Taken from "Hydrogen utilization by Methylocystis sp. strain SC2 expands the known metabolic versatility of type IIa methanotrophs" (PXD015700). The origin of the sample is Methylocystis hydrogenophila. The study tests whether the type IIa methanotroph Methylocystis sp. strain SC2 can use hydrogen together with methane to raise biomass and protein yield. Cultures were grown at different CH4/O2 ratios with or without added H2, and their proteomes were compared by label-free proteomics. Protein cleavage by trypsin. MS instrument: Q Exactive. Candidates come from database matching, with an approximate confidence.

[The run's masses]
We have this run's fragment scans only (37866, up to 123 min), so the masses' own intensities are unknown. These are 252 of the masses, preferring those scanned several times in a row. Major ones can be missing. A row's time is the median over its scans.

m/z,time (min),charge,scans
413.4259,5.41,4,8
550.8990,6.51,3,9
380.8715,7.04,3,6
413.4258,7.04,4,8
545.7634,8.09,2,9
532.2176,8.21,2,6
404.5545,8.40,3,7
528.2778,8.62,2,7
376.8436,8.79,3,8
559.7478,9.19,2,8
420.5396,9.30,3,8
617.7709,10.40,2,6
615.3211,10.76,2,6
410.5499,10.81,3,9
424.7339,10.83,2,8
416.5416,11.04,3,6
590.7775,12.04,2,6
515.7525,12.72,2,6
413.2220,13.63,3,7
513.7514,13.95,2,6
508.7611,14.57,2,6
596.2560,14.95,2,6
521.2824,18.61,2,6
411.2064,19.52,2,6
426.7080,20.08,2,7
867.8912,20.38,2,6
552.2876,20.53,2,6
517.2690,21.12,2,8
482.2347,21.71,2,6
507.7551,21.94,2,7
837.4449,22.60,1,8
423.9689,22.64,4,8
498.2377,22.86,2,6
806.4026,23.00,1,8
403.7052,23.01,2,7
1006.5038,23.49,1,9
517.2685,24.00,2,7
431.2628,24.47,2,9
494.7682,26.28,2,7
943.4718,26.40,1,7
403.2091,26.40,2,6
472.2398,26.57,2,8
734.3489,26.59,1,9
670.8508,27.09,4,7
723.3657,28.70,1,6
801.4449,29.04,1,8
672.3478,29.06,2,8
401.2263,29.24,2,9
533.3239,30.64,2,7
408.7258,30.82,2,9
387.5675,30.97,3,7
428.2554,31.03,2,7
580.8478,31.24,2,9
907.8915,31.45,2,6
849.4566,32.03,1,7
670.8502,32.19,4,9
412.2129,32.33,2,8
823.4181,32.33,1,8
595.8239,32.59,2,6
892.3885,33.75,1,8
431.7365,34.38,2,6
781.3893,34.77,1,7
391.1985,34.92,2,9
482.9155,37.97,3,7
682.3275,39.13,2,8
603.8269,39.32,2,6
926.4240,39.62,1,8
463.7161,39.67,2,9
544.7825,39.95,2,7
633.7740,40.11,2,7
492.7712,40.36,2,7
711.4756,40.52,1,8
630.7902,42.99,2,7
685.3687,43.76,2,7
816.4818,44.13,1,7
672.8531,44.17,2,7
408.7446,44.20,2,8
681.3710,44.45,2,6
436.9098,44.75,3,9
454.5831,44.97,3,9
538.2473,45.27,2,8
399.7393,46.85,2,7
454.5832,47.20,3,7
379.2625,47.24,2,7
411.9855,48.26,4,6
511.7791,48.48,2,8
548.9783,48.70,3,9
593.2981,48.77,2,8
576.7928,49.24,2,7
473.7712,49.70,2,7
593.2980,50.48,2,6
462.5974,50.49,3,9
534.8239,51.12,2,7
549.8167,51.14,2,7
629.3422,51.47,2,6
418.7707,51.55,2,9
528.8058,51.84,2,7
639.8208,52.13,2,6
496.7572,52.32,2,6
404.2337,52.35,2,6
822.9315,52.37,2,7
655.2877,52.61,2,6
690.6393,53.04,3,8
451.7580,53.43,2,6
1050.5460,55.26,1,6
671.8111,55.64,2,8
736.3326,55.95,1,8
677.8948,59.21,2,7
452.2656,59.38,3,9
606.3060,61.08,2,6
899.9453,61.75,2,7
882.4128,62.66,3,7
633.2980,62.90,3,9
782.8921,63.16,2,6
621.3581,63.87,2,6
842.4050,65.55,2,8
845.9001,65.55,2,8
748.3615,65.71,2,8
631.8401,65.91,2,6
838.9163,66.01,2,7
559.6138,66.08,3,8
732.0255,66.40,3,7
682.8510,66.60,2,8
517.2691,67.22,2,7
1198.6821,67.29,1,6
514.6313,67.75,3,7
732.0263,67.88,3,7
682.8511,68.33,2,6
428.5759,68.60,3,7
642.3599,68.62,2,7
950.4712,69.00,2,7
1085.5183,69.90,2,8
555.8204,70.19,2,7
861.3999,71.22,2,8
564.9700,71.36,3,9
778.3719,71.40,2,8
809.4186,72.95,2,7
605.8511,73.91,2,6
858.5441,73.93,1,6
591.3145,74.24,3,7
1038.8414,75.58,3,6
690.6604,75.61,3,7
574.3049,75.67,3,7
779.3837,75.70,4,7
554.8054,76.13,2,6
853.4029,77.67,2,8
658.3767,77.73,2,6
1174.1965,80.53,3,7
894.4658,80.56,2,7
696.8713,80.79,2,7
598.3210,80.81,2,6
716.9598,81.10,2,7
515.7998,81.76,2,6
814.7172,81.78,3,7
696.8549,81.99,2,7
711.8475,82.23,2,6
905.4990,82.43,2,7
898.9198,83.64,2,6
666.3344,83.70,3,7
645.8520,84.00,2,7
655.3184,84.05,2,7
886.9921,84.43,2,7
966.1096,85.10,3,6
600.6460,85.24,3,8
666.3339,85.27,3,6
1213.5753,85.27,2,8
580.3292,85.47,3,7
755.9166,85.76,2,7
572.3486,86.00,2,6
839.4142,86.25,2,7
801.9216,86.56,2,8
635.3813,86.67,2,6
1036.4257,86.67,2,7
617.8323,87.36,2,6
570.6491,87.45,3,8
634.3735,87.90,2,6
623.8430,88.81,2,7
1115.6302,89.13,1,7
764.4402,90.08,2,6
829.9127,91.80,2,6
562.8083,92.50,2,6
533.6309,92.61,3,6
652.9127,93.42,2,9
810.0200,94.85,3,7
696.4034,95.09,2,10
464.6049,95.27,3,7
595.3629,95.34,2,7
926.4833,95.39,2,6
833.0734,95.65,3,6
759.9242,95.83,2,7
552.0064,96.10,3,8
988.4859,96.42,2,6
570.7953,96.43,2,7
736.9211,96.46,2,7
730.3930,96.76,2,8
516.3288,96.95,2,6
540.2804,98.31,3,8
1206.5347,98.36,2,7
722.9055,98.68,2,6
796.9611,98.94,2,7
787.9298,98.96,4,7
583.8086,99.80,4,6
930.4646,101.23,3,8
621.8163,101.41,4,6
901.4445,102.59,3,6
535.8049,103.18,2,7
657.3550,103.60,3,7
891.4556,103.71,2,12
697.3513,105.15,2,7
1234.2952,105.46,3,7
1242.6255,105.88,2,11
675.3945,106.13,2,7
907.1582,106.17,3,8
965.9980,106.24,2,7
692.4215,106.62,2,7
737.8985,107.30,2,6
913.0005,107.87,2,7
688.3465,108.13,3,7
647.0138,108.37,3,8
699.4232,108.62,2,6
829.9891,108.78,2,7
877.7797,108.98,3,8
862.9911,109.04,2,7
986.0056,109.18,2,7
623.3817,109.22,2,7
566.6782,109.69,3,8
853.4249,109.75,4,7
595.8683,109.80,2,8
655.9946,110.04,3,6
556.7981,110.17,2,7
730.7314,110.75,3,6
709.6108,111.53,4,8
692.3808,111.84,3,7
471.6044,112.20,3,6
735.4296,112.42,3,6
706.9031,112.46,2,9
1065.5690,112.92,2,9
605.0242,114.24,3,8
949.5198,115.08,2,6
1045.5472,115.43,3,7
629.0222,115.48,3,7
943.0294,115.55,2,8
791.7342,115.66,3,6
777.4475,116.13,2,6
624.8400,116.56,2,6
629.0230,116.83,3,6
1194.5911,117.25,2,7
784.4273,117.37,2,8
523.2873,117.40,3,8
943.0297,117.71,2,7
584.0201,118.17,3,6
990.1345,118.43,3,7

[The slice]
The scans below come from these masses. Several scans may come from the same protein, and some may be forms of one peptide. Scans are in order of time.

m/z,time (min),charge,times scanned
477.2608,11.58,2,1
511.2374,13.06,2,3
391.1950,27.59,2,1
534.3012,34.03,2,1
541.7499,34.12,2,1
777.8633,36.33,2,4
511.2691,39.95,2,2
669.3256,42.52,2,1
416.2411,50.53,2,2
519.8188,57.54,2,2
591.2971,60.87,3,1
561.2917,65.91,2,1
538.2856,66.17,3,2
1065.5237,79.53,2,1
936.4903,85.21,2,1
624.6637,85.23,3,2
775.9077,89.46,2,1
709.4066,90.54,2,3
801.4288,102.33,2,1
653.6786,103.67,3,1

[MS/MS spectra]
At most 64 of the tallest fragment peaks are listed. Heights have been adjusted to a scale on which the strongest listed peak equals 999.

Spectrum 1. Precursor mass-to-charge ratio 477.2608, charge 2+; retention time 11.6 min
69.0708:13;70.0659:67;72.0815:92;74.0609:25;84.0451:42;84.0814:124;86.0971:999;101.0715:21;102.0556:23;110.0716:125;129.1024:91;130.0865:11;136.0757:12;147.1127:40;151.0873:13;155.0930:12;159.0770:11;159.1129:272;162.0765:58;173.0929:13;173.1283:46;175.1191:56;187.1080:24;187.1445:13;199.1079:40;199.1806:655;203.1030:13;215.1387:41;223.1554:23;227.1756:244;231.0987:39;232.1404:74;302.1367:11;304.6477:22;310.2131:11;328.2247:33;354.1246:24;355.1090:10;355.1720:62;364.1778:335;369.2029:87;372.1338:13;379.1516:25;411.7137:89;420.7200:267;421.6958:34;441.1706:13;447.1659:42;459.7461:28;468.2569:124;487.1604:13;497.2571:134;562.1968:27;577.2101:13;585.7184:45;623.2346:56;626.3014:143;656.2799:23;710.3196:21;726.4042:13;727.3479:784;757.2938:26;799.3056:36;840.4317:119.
Peak assignments: y1 at 175.1191, y2 at 232.1404, y3 at 369.2029, y4 at 497.2571, y5 at 626.3014, y6 at 727.3479, y6(2+) at 364.1778, y7 at 840.4317, y7(2+) at 420.7200, b2 at 227.1756, b3 at 328.2247, y5-H2O(2+) at 304.6477, y6-NH3 at 710.3196, y6-H2O(2+) at 355.1720, y7-H2O(2+) at 411.7137, b3-H2O at 310.2131, a2 at 199.1806, precursor-H2O(2+) at 468.2569, LT-CO internal at 187.1445, TE-CO internal at 203.1030, LT internal at 215.1387, TE internal at 231.0987, imm T at 74.0609, imm E-H2O at 84.0451, imm L/I at 86.0971, imm Q at 101.0715, imm E at 102.0556, imm H at 110.0716
Plausible peptides:
  ILTEQHGR	0.99
From: GTP-binding protein (F7D13_01950, A0ABX6EDC7, Methylocystis rosea)

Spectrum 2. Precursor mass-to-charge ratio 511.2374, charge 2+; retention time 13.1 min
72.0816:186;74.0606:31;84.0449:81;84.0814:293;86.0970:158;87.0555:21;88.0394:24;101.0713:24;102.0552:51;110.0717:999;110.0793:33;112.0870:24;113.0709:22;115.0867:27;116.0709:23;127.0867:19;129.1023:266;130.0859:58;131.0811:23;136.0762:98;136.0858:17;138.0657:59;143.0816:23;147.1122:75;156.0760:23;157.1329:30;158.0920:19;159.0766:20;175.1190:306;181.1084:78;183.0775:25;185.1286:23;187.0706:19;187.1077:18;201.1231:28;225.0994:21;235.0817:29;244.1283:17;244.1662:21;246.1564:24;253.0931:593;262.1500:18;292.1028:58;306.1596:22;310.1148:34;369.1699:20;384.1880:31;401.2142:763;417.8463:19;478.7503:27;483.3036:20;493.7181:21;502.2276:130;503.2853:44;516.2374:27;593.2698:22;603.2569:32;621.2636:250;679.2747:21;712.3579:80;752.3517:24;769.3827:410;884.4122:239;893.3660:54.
Peak assignments: y1 at 175.1190, y3 at 401.2142, y4 at 516.2374, y6 at 712.3579, y7 at 769.3827, y8 at 884.4122, b2 at 253.0931, b3 at 310.1148, b6 at 621.2636, y1-NH3 at 158.0920, y3-NH3 at 384.1880, y7-NH3 at 752.3517, b2-H2O at 235.0817, b3-H2O at 292.1028, b6-H2O at 603.2569, a2 at 225.0994, a6 at 593.2698, precursor-H2O(2+) at 502.2276, imm V at 72.0816, imm E-H2O at 84.0449, imm D at 88.0394, imm E at 102.0552, imm H at 110.0717, imm R-NH3 at 112.0870
Plausible peptides:
  HDGPVDPER	0.99
From: GTP-binding protein (F7D13_01950, A0ABX6EDC7, Methylocystis rosea)

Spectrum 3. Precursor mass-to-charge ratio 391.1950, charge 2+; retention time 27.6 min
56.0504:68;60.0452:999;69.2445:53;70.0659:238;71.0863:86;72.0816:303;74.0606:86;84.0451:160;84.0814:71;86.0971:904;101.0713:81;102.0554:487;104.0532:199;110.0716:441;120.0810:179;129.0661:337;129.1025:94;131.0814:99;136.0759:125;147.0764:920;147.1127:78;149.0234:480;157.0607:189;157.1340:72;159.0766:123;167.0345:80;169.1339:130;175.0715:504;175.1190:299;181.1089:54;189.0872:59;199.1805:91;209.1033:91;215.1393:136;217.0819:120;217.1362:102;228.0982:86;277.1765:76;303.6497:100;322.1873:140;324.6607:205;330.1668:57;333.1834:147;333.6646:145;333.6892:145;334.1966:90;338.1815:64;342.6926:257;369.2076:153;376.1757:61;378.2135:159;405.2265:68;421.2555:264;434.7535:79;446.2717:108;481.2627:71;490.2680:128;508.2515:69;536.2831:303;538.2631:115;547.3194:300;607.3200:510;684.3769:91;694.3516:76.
Peak assignments: y1 at 175.1190, y2 at 322.1873, y3 at 421.2555, y4 at 536.2831, y5 at 607.3200, y6 at 694.3516, b2 at 175.0715, b2-H2O at 157.0607, b3-H2O at 228.0982, a1 at 60.0452, a2 at 147.0764, imm V at 72.0816, imm F at 120.0810
Plausible peptides:
  SSADVFR	0.99
From: Nitrate reductase (F7D13_10505, A0ABX6EJB3, Methylocystis rosea)

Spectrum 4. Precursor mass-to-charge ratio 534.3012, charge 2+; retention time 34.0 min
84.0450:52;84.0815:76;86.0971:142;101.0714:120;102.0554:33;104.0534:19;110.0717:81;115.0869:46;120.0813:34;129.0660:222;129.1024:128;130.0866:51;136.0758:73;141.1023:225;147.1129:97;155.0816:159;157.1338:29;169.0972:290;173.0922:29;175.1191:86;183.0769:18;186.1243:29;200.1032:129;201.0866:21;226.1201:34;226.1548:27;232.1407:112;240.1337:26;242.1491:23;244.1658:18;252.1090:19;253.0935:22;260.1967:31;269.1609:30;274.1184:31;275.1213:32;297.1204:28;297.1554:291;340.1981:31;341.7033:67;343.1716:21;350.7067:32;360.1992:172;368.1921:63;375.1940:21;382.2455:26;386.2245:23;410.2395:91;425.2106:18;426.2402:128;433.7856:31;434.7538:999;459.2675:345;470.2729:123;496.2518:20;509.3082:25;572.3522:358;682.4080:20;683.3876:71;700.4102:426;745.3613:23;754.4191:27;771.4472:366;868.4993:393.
Peak assignments: y1 at 175.1191, y2 at 232.1407, y3 at 360.1992, y4 at 459.2675, y5 at 572.3522, y6 at 700.4102, y6(2+) at 350.7067, y7 at 771.4472, y7(2+) at 386.2245, y8 at 868.4993, y8(2+) at 434.7538, y9(2+) at 470.2729, b2 at 129.0660, b3 at 200.1032, b4 at 297.1554, b5 at 368.1921, b6 at 496.2518, y3-NH3 at 343.1716, y6-NH3 at 683.3876, y7-NH3 at 754.4191, y8-NH3(2+) at 426.2402, a2 at 101.0714, a4 at 269.1609, a5 at 340.1981, AP-CO internal at 141.1023, AP internal at 169.0972, GAP internal at 226.1201, APA internal at 240.1337, QL internal at 242.1491, PAQL internal at 410.2395, PAQLV internal at 509.3082, imm Q-NH3 at 84.0450, imm L/I at 86.0971
Plausible peptides:
  AGAPAQLVQGR	0.99
From: 4-hydroxy-3-methylbut-2-enyl diphosphate reductase (ispH1, A0A9W6GTB9, Methylocystis echinoides)

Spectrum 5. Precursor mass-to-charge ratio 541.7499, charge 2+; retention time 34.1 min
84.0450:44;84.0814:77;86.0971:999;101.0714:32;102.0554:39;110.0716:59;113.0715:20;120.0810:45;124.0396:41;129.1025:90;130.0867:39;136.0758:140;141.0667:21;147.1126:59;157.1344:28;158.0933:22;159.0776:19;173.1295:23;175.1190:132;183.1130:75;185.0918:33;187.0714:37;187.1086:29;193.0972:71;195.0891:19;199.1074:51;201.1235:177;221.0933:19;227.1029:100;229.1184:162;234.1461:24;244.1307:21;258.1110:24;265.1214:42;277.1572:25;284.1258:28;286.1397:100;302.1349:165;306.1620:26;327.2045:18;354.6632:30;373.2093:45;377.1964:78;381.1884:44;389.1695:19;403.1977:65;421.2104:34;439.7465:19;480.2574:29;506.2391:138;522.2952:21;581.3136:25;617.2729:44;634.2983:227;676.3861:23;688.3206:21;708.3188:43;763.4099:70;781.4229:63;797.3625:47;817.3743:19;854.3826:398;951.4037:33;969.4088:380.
Peak assignments: -
Plausible peptides: unassigned

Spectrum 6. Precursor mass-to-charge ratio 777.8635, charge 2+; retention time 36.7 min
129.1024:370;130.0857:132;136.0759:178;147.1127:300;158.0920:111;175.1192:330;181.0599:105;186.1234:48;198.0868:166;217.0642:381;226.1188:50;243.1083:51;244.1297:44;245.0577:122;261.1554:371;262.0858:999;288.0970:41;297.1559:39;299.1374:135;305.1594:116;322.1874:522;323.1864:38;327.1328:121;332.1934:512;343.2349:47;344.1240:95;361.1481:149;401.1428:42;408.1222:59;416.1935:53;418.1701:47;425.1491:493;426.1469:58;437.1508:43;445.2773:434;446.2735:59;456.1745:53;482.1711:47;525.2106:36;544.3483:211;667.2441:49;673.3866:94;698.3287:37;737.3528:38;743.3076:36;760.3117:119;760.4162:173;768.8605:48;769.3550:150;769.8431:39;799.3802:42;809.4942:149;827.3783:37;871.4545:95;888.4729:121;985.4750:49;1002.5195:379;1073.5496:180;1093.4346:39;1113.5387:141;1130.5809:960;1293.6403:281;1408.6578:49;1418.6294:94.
Peak assignments: -
Plausible peptides: no confident match

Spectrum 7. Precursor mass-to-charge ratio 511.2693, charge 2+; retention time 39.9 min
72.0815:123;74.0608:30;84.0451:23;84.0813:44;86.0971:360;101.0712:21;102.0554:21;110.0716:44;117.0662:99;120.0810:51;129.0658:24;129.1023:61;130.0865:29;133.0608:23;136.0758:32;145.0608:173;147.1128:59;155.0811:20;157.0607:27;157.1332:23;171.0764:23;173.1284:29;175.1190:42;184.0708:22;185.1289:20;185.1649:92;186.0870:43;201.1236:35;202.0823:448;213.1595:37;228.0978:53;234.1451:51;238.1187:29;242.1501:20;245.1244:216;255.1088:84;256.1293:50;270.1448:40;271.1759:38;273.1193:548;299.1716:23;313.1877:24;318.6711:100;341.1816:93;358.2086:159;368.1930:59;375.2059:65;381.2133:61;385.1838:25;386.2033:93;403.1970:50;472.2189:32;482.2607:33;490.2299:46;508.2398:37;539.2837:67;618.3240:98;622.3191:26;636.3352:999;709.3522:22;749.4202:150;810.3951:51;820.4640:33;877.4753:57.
Peak assignments: y1 at 147.1128, y5 at 636.3352, y5(2+) at 318.6711, y6 at 749.4202, y7 at 877.4753, b2 at 145.0608, b3 at 273.1193, b4 at 386.2033, y1-H2O at 129.1023, y1-NH3 at 130.0865, y2-NH3 at 201.1236, y5-H2O at 618.3240, b3-H2O at 255.1088, b4-H2O at 368.1930, a2 at 117.0662, a3 at 245.1244, a4 at 358.2086, GQ internal at 186.0870, QI internal at 242.1501, GQI internal at 299.1716, imm Q-NH3 at 84.0451, imm K-NH3 at 84.0813, imm L/I at 86.0971, imm Q at 101.0712, imm F at 120.0810
Plausible peptides:
  SGQIDRFAK	0.55
  something else	0.45
From: a variant or close relative of Aminopeptidase P family protein (EHO51_00695, A0A3G8M2Y8, Methylocystis rosea), if the peptide is right

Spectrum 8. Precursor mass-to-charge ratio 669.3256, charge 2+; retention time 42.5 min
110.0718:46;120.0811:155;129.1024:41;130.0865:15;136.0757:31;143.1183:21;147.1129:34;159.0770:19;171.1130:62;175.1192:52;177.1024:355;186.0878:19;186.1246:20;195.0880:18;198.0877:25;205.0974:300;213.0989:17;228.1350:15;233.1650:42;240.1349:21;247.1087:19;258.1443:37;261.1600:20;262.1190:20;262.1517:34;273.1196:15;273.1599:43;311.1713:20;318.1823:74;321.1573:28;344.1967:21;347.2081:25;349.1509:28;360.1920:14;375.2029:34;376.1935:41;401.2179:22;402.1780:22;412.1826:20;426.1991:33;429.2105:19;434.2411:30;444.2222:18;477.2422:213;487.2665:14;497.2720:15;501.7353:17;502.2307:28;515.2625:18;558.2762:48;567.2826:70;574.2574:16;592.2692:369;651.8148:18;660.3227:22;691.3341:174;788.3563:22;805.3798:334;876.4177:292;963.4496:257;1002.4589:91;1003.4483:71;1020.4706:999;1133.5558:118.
Peak assignments: y1 at 175.1192, y2 at 262.1517, y3 at 376.1935, y4 at 477.2422, y5 at 592.2692, y6 at 691.3341, y7 at 805.3798, y8 at 876.4177, y9 at 963.4496, y10 at 1020.4706, y11 at 1133.5558, y11(2+) at 567.2826, b2 at 205.0974, b3 at 318.1823, b4 at 375.2029, y5-H2O at 574.2574, y7-NH3 at 788.3563, y10-H2O at 1002.4589, y10-NH3 at 1003.4483, y10-H2O(2+) at 501.7353, y10-NH3(2+) at 502.2307, y11-H2O(2+) at 558.2762, b5-H2O at 444.2222, b6-H2O at 515.2625, a2 at 177.1024, a4 at 347.2081, precursor-H2O(2+) at 660.3227, IG-CO internal at 143.1183, SA internal at 159.0770, IG internal at 171.1130, AN internal at 186.0878, FI-CO internal at 233.1650, IGS-H2O internal at 240.1349, IGS internal at 258.1443, FI internal at 261.1600, SAN internal at 273.1196, imm F at 120.0811
Plausible peptides:
  GFIGSANVDTNSR	0.99
From: Nitrate reductase (F7D13_10505, A0ABX6EJB3, Methylocystis rosea)

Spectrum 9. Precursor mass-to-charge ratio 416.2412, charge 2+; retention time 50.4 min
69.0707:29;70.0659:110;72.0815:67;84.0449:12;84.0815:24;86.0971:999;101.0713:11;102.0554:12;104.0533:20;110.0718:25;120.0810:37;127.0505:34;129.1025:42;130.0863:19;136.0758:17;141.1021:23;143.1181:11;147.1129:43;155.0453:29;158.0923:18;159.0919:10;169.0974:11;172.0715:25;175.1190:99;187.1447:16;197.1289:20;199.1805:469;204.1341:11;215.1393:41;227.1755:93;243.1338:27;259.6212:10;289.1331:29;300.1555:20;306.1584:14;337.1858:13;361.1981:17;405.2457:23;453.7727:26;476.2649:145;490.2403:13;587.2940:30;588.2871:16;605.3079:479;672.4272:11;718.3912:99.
Peak assignments: y1 at 175.1190, y2 at 306.1584, y4 at 476.2649, y5 at 605.3079, y6 at 718.3912, b2 at 227.1755, y1-NH3 at 158.0923, y2-NH3 at 289.1331, y5-H2O at 587.2940, y5-NH3 at 588.2871, a2 at 199.1805, IE-CO internal at 215.1393, IE internal at 243.1338, IEG internal at 300.1555, imm E-H2O at 84.0449, imm L/I at 86.0971, imm E at 102.0554, imm M at 104.0533
Plausible peptides:
  IIEGLMR	0.98
From: GTP-binding protein (F7D13_01950, A0ABX6EDC7, Methylocystis rosea)

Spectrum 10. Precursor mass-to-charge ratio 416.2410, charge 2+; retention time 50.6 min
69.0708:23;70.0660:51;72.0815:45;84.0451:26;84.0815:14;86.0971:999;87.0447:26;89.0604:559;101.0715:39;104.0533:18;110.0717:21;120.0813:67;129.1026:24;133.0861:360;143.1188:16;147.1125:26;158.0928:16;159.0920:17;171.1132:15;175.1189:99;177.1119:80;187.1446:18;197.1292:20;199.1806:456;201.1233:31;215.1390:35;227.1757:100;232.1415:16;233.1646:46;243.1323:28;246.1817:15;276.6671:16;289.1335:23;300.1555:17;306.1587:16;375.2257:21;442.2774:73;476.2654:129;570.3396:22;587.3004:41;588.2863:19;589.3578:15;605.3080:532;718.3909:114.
The same precursor as scan 9 and at about the same time. The peaks in common include that scan's b2, y1, y2, y4, y5 and y6.
Peak assignments: y1 at 175.1189, y2 at 306.1587, y4 at 476.2654, y5 at 605.3080, y6 at 718.3909, b2 at 227.1757, y1-NH3 at 158.0928, y2-NH3 at 289.1335, y5-H2O at 587.3004, y5-NH3 at 588.2863, a2 at 199.1806, GL-CO internal at 143.1188, GL internal at 171.1132, IE-CO internal at 215.1390, IE internal at 243.1323, IEG internal at 300.1555, imm E-H2O at 84.0451, imm L/I at 86.0971, imm M at 104.0533
Plausible peptides:
  IIEGLMR	0.95
From: GTP-binding protein (F7D13_01950, A0ABX6EDC7, Methylocystis rosea)

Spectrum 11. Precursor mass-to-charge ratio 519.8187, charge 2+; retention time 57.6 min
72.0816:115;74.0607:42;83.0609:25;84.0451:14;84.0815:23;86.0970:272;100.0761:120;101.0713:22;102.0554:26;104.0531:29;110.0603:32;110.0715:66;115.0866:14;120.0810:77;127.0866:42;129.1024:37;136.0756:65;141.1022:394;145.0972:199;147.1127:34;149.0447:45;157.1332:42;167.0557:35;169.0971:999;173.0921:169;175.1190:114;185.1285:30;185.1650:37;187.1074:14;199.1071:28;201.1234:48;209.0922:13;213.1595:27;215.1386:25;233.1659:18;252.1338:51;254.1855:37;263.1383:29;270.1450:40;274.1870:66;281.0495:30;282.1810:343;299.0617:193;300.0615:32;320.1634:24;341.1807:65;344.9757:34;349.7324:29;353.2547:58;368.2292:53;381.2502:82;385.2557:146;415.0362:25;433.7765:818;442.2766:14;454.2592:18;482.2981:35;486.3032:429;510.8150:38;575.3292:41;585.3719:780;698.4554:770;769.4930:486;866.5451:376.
Peak assignments: y1 at 175.1190, y3 at 385.2557, y4 at 486.3032, y5 at 585.3719, y6 at 698.4554, y6(2+) at 349.7324, y7 at 769.4930, y8 at 866.5451, y8(2+) at 433.7765, b2 at 173.0921, b3 at 270.1450, b4 at 341.1807, y3-NH3 at 368.2292, b3-H2O at 252.1338, a2 at 145.0972, precursor-H2O(2+) at 510.8150, PA-CO internal at 141.1022, AI-CO internal at 157.1332, PA internal at 169.0971, AI internal at 185.1285, IV-CO internal at 185.1650, TP internal at 199.1071, VT internal at 201.1234, IV internal at 213.1595, PAI internal at 282.1810, PAIV internal at 381.2502, PAIVT internal at 482.2981, imm V at 72.0816, imm T at 74.0607, imm L/I at 86.0970
Plausible peptides:
  ATPAIVTPLR	0.99
From: a variant or close relative of Nitrate reductase (F7D13_10505, A0ABX6EJB3, Methylocystis rosea)

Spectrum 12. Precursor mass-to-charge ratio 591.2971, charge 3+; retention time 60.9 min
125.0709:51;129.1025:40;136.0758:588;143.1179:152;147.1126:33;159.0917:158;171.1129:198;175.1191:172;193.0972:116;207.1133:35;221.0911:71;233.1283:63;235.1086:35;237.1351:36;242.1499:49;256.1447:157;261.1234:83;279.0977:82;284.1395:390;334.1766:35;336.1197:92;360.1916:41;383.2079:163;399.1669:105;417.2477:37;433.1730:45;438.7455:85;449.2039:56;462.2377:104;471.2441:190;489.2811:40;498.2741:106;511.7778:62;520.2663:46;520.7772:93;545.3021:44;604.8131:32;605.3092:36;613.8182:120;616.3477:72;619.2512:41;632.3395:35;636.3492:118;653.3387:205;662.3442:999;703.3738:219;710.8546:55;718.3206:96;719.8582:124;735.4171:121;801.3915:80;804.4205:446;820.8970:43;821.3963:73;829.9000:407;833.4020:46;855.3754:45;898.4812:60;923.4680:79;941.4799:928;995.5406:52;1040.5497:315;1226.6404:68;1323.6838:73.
Peak assignments: y1 at 175.1191, y3 at 417.2477, y4 at 545.3021, y5 at 616.3477, y6 at 703.3738, y7 at 804.4205, y8 at 941.4799, y8(2+) at 471.2441, y9 at 1040.5497, y9(2+) at 520.7772, y10(2+) at 613.8182, y11 at 1323.6838, y11(2+) at 662.3442, y12(2+) at 719.8582, y13(2+) at 801.3915, y14(2+) at 829.9000, b2 at 171.1129, b3 at 334.1766, b4 at 449.2039, y8-H2O at 923.4680, y8-H2O(2+) at 462.2377, y9-H2O(2+) at 511.7778, y10-H2O(2+) at 604.8131, y10-NH3(2+) at 605.3092, y11-H2O(2+) at 653.3387, y12-H2O(2+) at 710.8546, y14-H2O(2+) at 820.8970, a2 at 143.1179, GY-CO internal at 193.0972, GY internal at 221.0911, VH internal at 237.1351, QI internal at 242.1499, PW-CO internal at 256.1447, YD internal at 279.0977, PW internal at 284.1395, GYD internal at 336.1197, PWV internal at 383.2079, DPW internal at 399.1669, GYDP internal at 433.1730, PWVH internal at 520.2663, imm Y at 136.0758, imm W at 159.0917, y14-H2O(2+) isotope at 821.3963
Plausible peptides:
  IGYDPWVHTSAQIER	0.99
From: Aminopeptidase P family protein (EHO51_00695, A0A3G8M2Y8, Methylocystis rosea)

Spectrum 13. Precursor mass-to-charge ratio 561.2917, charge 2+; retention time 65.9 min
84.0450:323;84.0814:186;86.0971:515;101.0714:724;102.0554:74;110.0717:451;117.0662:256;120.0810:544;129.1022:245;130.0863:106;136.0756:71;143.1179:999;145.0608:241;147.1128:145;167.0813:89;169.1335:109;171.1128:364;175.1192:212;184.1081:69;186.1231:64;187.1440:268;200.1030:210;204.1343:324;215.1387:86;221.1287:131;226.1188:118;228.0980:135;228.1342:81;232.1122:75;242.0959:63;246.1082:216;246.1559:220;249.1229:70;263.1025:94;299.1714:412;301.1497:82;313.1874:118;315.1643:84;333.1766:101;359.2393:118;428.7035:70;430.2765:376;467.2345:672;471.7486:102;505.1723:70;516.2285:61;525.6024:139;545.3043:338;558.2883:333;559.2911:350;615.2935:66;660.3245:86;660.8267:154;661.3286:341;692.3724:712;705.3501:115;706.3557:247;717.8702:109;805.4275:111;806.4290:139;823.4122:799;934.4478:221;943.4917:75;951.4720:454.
Peak assignments: y1 at 175.1192, y2 at 246.1559, y3 at 359.2393, y4 at 430.2765, y5 at 545.3043, y6 at 692.3724, y7 at 823.4122, y8 at 951.4720, b2 at 171.1128, b3 at 299.1714, y8-NH3 at 934.4478, y8-H2O(2+) at 467.2345, a2 at 143.1179, VQ internal at 228.1342, FD internal at 263.1025, imm Q-NH3 at 84.0450, imm L/I at 86.0971, imm Q at 101.0714, imm F at 120.0810
Plausible peptides:
  AVQMFDAIAR	0.99
From: Nitrate reductase (F7D13_10505, A0ABX6EJB3, Methylocystis rosea)

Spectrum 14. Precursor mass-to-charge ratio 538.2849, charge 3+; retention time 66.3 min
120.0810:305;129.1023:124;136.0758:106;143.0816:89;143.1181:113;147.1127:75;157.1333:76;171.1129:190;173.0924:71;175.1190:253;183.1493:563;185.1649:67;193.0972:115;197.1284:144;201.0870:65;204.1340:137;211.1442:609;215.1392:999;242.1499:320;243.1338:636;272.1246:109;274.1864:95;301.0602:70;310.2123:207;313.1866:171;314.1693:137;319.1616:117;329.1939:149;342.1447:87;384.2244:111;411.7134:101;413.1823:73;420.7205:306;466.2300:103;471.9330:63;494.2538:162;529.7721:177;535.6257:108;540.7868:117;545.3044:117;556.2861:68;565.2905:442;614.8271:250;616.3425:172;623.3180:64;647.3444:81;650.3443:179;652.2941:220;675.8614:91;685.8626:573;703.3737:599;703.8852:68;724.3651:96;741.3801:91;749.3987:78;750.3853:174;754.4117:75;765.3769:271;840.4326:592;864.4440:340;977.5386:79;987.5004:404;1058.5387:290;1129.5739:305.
Peak assignments: -
Plausible peptides: no reliable match

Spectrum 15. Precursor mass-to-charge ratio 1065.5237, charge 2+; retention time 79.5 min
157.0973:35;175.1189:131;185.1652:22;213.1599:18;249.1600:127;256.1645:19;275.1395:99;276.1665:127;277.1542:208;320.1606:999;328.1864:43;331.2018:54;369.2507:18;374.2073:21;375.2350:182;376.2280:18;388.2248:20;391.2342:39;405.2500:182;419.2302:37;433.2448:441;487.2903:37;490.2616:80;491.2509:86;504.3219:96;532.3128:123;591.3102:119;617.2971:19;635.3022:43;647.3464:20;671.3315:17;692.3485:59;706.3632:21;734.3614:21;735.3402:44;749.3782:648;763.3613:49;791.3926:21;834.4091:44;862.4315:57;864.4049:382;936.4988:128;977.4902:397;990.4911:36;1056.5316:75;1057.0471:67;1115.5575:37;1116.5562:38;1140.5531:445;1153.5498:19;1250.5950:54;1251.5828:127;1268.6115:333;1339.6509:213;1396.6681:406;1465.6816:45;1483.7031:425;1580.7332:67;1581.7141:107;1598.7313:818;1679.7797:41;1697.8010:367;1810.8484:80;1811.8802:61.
Peak assignments: y1 at 175.1189, y2 at 276.1665, y3 at 375.2350, y4 at 490.2616, y5 at 591.3102, y7 at 749.3782, y8 at 864.4049, y9 at 977.4902, y10 at 1140.5531, y11 at 1268.6115, y12 at 1339.6509, y13 at 1396.6681, y14 at 1483.7031, y15 at 1598.7313, y16 at 1697.8010, b2 at 157.0973, b3 at 320.1606, b4 at 433.2448, b5 at 532.3128, b6 at 647.3464, b8 at 791.3926, b9 at 862.4315, b10 at 990.4911, b11 at 1153.5498, y11-H2O at 1250.5950, y11-NH3 at 1251.5828, y14-H2O at 1465.6816, y15-NH3 at 1581.7141, y16-H2O at 1679.7797, a4 at 405.2500, a5 at 504.3219, LV-CO internal at 185.1652, LV internal at 213.1599, YL-CO internal at 249.1600, YL internal at 277.1542, LVD internal at 328.1864, YLVD internal at 491.2509
Plausible peptides:
  GVYLVDSGAQYLDGTTDVTR	0.99
From: Aminopeptidase P family protein (EHO51_00695, A0A3G8M2Y8, Methylocystis rosea)

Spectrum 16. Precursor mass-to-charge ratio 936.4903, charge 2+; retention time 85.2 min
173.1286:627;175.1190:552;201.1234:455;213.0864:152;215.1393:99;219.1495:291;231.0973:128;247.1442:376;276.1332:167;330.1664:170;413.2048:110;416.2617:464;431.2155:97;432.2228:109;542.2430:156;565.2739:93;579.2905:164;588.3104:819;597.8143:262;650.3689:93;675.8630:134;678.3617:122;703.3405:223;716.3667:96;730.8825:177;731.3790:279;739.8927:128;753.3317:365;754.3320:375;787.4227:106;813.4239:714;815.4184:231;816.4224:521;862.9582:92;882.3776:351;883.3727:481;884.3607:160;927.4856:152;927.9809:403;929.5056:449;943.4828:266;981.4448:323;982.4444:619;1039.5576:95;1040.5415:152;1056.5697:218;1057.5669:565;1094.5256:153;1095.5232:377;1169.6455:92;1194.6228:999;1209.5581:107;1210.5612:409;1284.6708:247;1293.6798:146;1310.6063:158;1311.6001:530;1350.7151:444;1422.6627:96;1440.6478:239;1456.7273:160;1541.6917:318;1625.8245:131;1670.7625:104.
Peak assignments: y1 at 175.1190, y3 at 416.2617, y5 at 588.3104, y6 at 703.3405, y7 at 816.4224, y8 at 929.5056, y9 at 1057.5669, y10 at 1194.6228, y10(2+) at 597.8143, y11 at 1293.6798, y12 at 1350.7151, y12(2+) at 675.8630, y13(2+) at 739.8927, y14 at 1625.8245, y14(2+) at 813.4239, y15(2+) at 862.9582, b2 at 247.1442, b5 at 579.2905, b6 at 678.3617, b7 at 815.4184, b8 at 943.4828, b9 at 1056.5697, b10 at 1169.6455, b11 at 1284.6708, b13 at 1456.7273, y9-H2O at 1039.5576, y9-NH3 at 1040.5415, y13-H2O(2+) at 730.8825, y13-NH3(2+) at 731.3790, a2 at 219.1495, a6 at 650.3689, a7 at 787.4227, precursor-H2O(2+) at 927.4856, precursor-NH3(2+) at 927.9809, FQ internal at 276.1332, VFQG internal at 432.2228
Plausible peptides:
  FVFQGVHQILDGDLQR	0.99
From: GTP-binding protein (F7D13_01950, A0ABX6EDC7, Methylocystis rosea)

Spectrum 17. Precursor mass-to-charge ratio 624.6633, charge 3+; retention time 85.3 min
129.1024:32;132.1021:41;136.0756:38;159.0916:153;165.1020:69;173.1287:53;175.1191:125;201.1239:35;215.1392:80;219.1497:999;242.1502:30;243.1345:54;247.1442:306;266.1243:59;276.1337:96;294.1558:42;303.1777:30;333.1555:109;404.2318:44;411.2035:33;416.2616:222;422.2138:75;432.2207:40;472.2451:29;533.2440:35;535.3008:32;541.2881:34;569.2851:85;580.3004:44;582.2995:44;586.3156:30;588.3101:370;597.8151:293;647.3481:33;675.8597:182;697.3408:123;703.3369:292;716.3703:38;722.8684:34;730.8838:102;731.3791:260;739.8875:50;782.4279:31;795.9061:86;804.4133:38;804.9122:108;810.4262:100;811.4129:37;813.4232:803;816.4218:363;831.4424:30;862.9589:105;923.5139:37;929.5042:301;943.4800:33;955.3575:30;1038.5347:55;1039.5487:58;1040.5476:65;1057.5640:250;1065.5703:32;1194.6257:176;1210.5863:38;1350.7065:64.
Same neutral mass as scan 16, in a different charge state and at about the same time. Shared peaks include that scan's y9, y10, y10(2+), y12, y12(2+), y13(2+), y14(2+) and y15(2+).
Peak assignments: y1 at 175.1191, y2 at 303.1777, y3 at 416.2616, y5 at 588.3101, y6 at 703.3369, y7 at 816.4218, y8 at 929.5042, y9 at 1057.5640, y10 at 1194.6257, y10(2+) at 597.8151, y11(2+) at 647.3481, y12 at 1350.7065, y12(2+) at 675.8597, y13(2+) at 739.8875, y14(2+) at 813.4232, y15(2+) at 862.9589, b2 at 247.1442, b8 at 943.4800, b8(2+) at 472.2451, y13-H2O(2+) at 730.8838, y13-NH3(2+) at 731.3791, y14-H2O(2+) at 804.4133, y14-NH3(2+) at 804.9122, a2 at 219.1497, QI internal at 242.1502, HQ internal at 266.1243, FQ internal at 276.1337, GVH internal at 294.1558, FQG internal at 333.1555, QGVH internal at 422.2138, VFQG internal at 432.2207
Plausible peptides:
  FVFQGVHQILDGDLQR	0.99
From: GTP-binding protein (F7D13_01950, A0ABX6EDC7, Methylocystis rosea)

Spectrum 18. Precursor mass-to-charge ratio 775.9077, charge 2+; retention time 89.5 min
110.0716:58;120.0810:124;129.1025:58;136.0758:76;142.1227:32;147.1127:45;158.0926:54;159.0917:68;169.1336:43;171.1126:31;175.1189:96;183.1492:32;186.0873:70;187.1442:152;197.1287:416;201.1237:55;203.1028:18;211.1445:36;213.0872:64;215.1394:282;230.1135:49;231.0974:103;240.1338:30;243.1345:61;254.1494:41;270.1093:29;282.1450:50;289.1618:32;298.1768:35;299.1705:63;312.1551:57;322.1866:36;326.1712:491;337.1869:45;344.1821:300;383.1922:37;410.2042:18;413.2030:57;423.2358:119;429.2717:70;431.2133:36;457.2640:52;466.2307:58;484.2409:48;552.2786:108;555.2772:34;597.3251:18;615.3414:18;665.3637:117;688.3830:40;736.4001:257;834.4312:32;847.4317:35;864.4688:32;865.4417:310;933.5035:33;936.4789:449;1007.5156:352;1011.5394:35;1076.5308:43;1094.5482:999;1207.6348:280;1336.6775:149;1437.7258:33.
Peak assignments: y1 at 175.1189, y2 at 322.1866, y3 at 423.2358, y4 at 552.2786, y5 at 665.3637, y6 at 736.4001, y7 at 865.4417, y8 at 936.4789, y9 at 1007.5156, y10 at 1094.5482, y11 at 1207.6348, y12 at 1336.6775, y13 at 1437.7258, b2 at 215.1394, b3 at 344.1821, b4 at 457.2640, b6 at 615.3414, y1-NH3 at 158.0926, y7-H2O at 847.4317, y10-H2O at 1076.5308, b2-H2O at 197.1287, b3-H2O at 326.1712, b6-H2O at 597.3251, a2 at 187.1442, a4 at 429.2717, IS internal at 201.1237, TE-CO internal at 203.1028, TE-H2O internal at 213.0872, SAA internal at 230.1135, TE internal at 231.0974, EI internal at 243.1345, TEIS internal at 431.2133, imm F at 120.0810
Plausible peptides:
  LTEISAAEALETFR	0.99
From: Aminopeptidase P family protein (EHO51_00695, A0A3G8M2Y8, Methylocystis rosea)

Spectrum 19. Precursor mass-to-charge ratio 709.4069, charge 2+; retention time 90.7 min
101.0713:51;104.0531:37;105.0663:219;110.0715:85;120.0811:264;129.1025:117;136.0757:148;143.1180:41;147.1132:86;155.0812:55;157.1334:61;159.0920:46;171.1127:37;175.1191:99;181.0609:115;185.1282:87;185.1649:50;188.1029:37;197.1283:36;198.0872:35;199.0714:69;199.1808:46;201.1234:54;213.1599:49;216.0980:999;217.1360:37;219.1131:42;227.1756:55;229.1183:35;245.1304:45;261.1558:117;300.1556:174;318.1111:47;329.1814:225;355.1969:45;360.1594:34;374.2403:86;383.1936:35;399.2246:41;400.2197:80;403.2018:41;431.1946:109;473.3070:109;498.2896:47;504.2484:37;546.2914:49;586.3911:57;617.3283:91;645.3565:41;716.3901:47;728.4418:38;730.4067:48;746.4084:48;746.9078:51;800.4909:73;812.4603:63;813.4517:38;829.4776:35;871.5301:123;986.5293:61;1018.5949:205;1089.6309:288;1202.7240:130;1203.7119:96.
Peak assignments: y1 at 147.1132, y2 at 261.1558, y3 at 374.2403, y4 at 473.3070, y5 at 586.3911, y7 at 800.4909, y8 at 871.5301, y9 at 1018.5949, y10 at 1089.6309, y11 at 1202.7240, b2 at 216.0980, b3 at 329.1814, b4 at 400.2197, y1-H2O at 129.1025, b2-H2O at 198.0872, b2-NH3 at 199.0714, b4-NH3 at 383.1936, a2 at 188.1029, IA-CO internal at 157.1334, IA internal at 185.1282, VI-CO internal at 185.1649, VI internal at 213.1599, AF internal at 219.1131, ADVI internal at 399.2246, imm Q at 101.0713, imm F at 120.0811
Plausible peptides:
  SQIAFADVIVLNK	0.99
From: GTP-binding protein (F7D13_01950, A0ABX6EDC7, Methylocystis rosea)

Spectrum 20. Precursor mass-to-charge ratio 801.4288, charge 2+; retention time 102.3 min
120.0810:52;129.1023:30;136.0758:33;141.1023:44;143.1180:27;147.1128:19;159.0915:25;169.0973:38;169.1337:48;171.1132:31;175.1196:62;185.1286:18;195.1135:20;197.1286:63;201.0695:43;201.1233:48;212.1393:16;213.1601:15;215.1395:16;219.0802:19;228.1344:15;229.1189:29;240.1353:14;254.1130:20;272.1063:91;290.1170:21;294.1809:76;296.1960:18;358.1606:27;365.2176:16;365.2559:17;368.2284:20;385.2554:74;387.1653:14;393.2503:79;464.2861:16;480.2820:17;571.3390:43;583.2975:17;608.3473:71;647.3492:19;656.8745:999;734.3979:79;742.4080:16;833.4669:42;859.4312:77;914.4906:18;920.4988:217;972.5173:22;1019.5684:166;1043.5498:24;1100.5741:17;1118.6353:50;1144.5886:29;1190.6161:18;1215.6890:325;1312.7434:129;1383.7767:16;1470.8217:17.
Peak assignments: -
Plausible peptides: not identified

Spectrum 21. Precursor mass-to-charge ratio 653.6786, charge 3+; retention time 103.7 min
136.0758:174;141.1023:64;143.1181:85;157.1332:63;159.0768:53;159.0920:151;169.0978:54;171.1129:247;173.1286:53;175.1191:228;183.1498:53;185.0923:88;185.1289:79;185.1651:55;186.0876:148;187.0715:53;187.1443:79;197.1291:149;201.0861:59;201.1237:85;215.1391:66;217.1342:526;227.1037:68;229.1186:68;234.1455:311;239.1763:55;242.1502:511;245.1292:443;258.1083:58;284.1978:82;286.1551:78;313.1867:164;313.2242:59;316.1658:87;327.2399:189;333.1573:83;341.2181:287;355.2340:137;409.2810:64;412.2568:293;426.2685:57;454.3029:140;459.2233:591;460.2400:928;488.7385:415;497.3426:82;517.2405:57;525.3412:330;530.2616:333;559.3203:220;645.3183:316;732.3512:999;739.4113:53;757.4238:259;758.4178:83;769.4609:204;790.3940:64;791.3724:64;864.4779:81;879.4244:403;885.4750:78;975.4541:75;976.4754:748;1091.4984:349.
Peak assignments: y2 at 234.1455, y4 at 460.2400, y6 at 645.3183, y7 at 732.3512, y8 at 879.4244, y9 at 976.4754, y9(2+) at 488.7385, y10 at 1091.4984, b2 at 171.1129, b3 at 242.1502, b4 at 355.2340, b5 at 454.3029, b6 at 525.3412, b8 at 769.4609, a2 at 143.1181, a4 at 327.2399, a6 at 497.3426, AP-CO internal at 141.1023, AL-CO internal at 157.1332, AP internal at 169.0978, AL internal at 185.1289, GQ internal at 186.0876, PF-CO internal at 217.1342, PE internal at 227.1037, PF internal at 245.1292, ALV internal at 284.1978, APF internal at 316.1658, GALV internal at 341.2181, PFVD internal at 459.2233, PFSGQ internal at 517.2405
Plausible peptides:
  IGALVAPFVDPFSGQPESK	0.99
From: Nitrate reductase (F7D13_10505, A0ABX6EJB3, Methylocystis rosea)

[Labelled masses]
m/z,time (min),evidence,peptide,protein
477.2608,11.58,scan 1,ILTEQHGR,GTP-binding protein (A0ABX6EDC7)
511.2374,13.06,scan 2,HDGPVDPER,GTP-binding protein (A0ABX6EDC7)
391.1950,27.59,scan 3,SSADVFR,Nitrate reductase (A0ABX6EJB3)
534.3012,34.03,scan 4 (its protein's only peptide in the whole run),AGAPAQLVQGR,ispH1 (rests on one peptide)
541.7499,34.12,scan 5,unlabelled,-
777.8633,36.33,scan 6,unlabelled,-
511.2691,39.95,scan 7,SGQIDRFAK (uncertain),"a variant or close relative of Aminopeptidase P family protein (A0A3G8M2Y8), if the peptide is right"
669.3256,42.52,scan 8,GFIGSANVDTNSR,Nitrate reductase (A0ABX6EJB3)
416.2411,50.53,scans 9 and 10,IIEGLMR,GTP-binding protein (A0ABX6EDC7)
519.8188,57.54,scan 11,ATPAIVTPLR,a variant or close relative of Nitrate reductase (A0ABX6EJB3)
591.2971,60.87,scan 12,IGYDPWVHTSAQIER,Aminopeptidase P family protein (A0A3G8M2Y8)
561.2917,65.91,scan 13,AVQMFDAIAR,Nitrate reductase (A0ABX6EJB3)
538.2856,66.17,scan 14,unlabelled,-
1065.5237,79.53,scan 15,GVYLVDSGAQYLDGTTDVTR,Aminopeptidase P family protein (A0A3G8M2Y8)
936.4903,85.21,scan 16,FVFQGVHQILDGDLQR,GTP-binding protein (A0ABX6EDC7)
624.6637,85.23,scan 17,FVFQGVHQILDGDLQR,GTP-binding protein (A0ABX6EDC7)
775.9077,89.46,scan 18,LTEISAAEALETFR,Aminopeptidase P family protein (A0A3G8M2Y8)
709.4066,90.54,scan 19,SQIAFADVIVLNK,GTP-binding protein (A0ABX6EDC7)
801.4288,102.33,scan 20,unlabelled,-
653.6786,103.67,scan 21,IGALVAPFVDPFSGQPESK,Nitrate reductase (A0ABX6EJB3)

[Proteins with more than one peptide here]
- Scans 1, 2, 9, 10, 16, 17 and 19: 5 peptides of GTP-binding protein (F7D13_01950, A0ABX6EDC7, Methylocystis rosea). These scans cover residues 25-32, 77-83, 144-156, 283-291 and 323-338 of its 382 residues.
- Scans 3, 8, 11, 13 and 21: 5 peptides of Nitrate reductase (F7D13_10505, A0ABX6EJB3, Methylocystis rosea) or of its close relatives.
- Scans 12, 15 and 18: 3 peptides of Aminopeptidase P family protein (EHO51_00695, A0A3G8M2Y8, Methylocystis rosea). These scans cover residues 122-136, 351-364 and 403-422 of its 604 residues. Scan 7 may belong here too.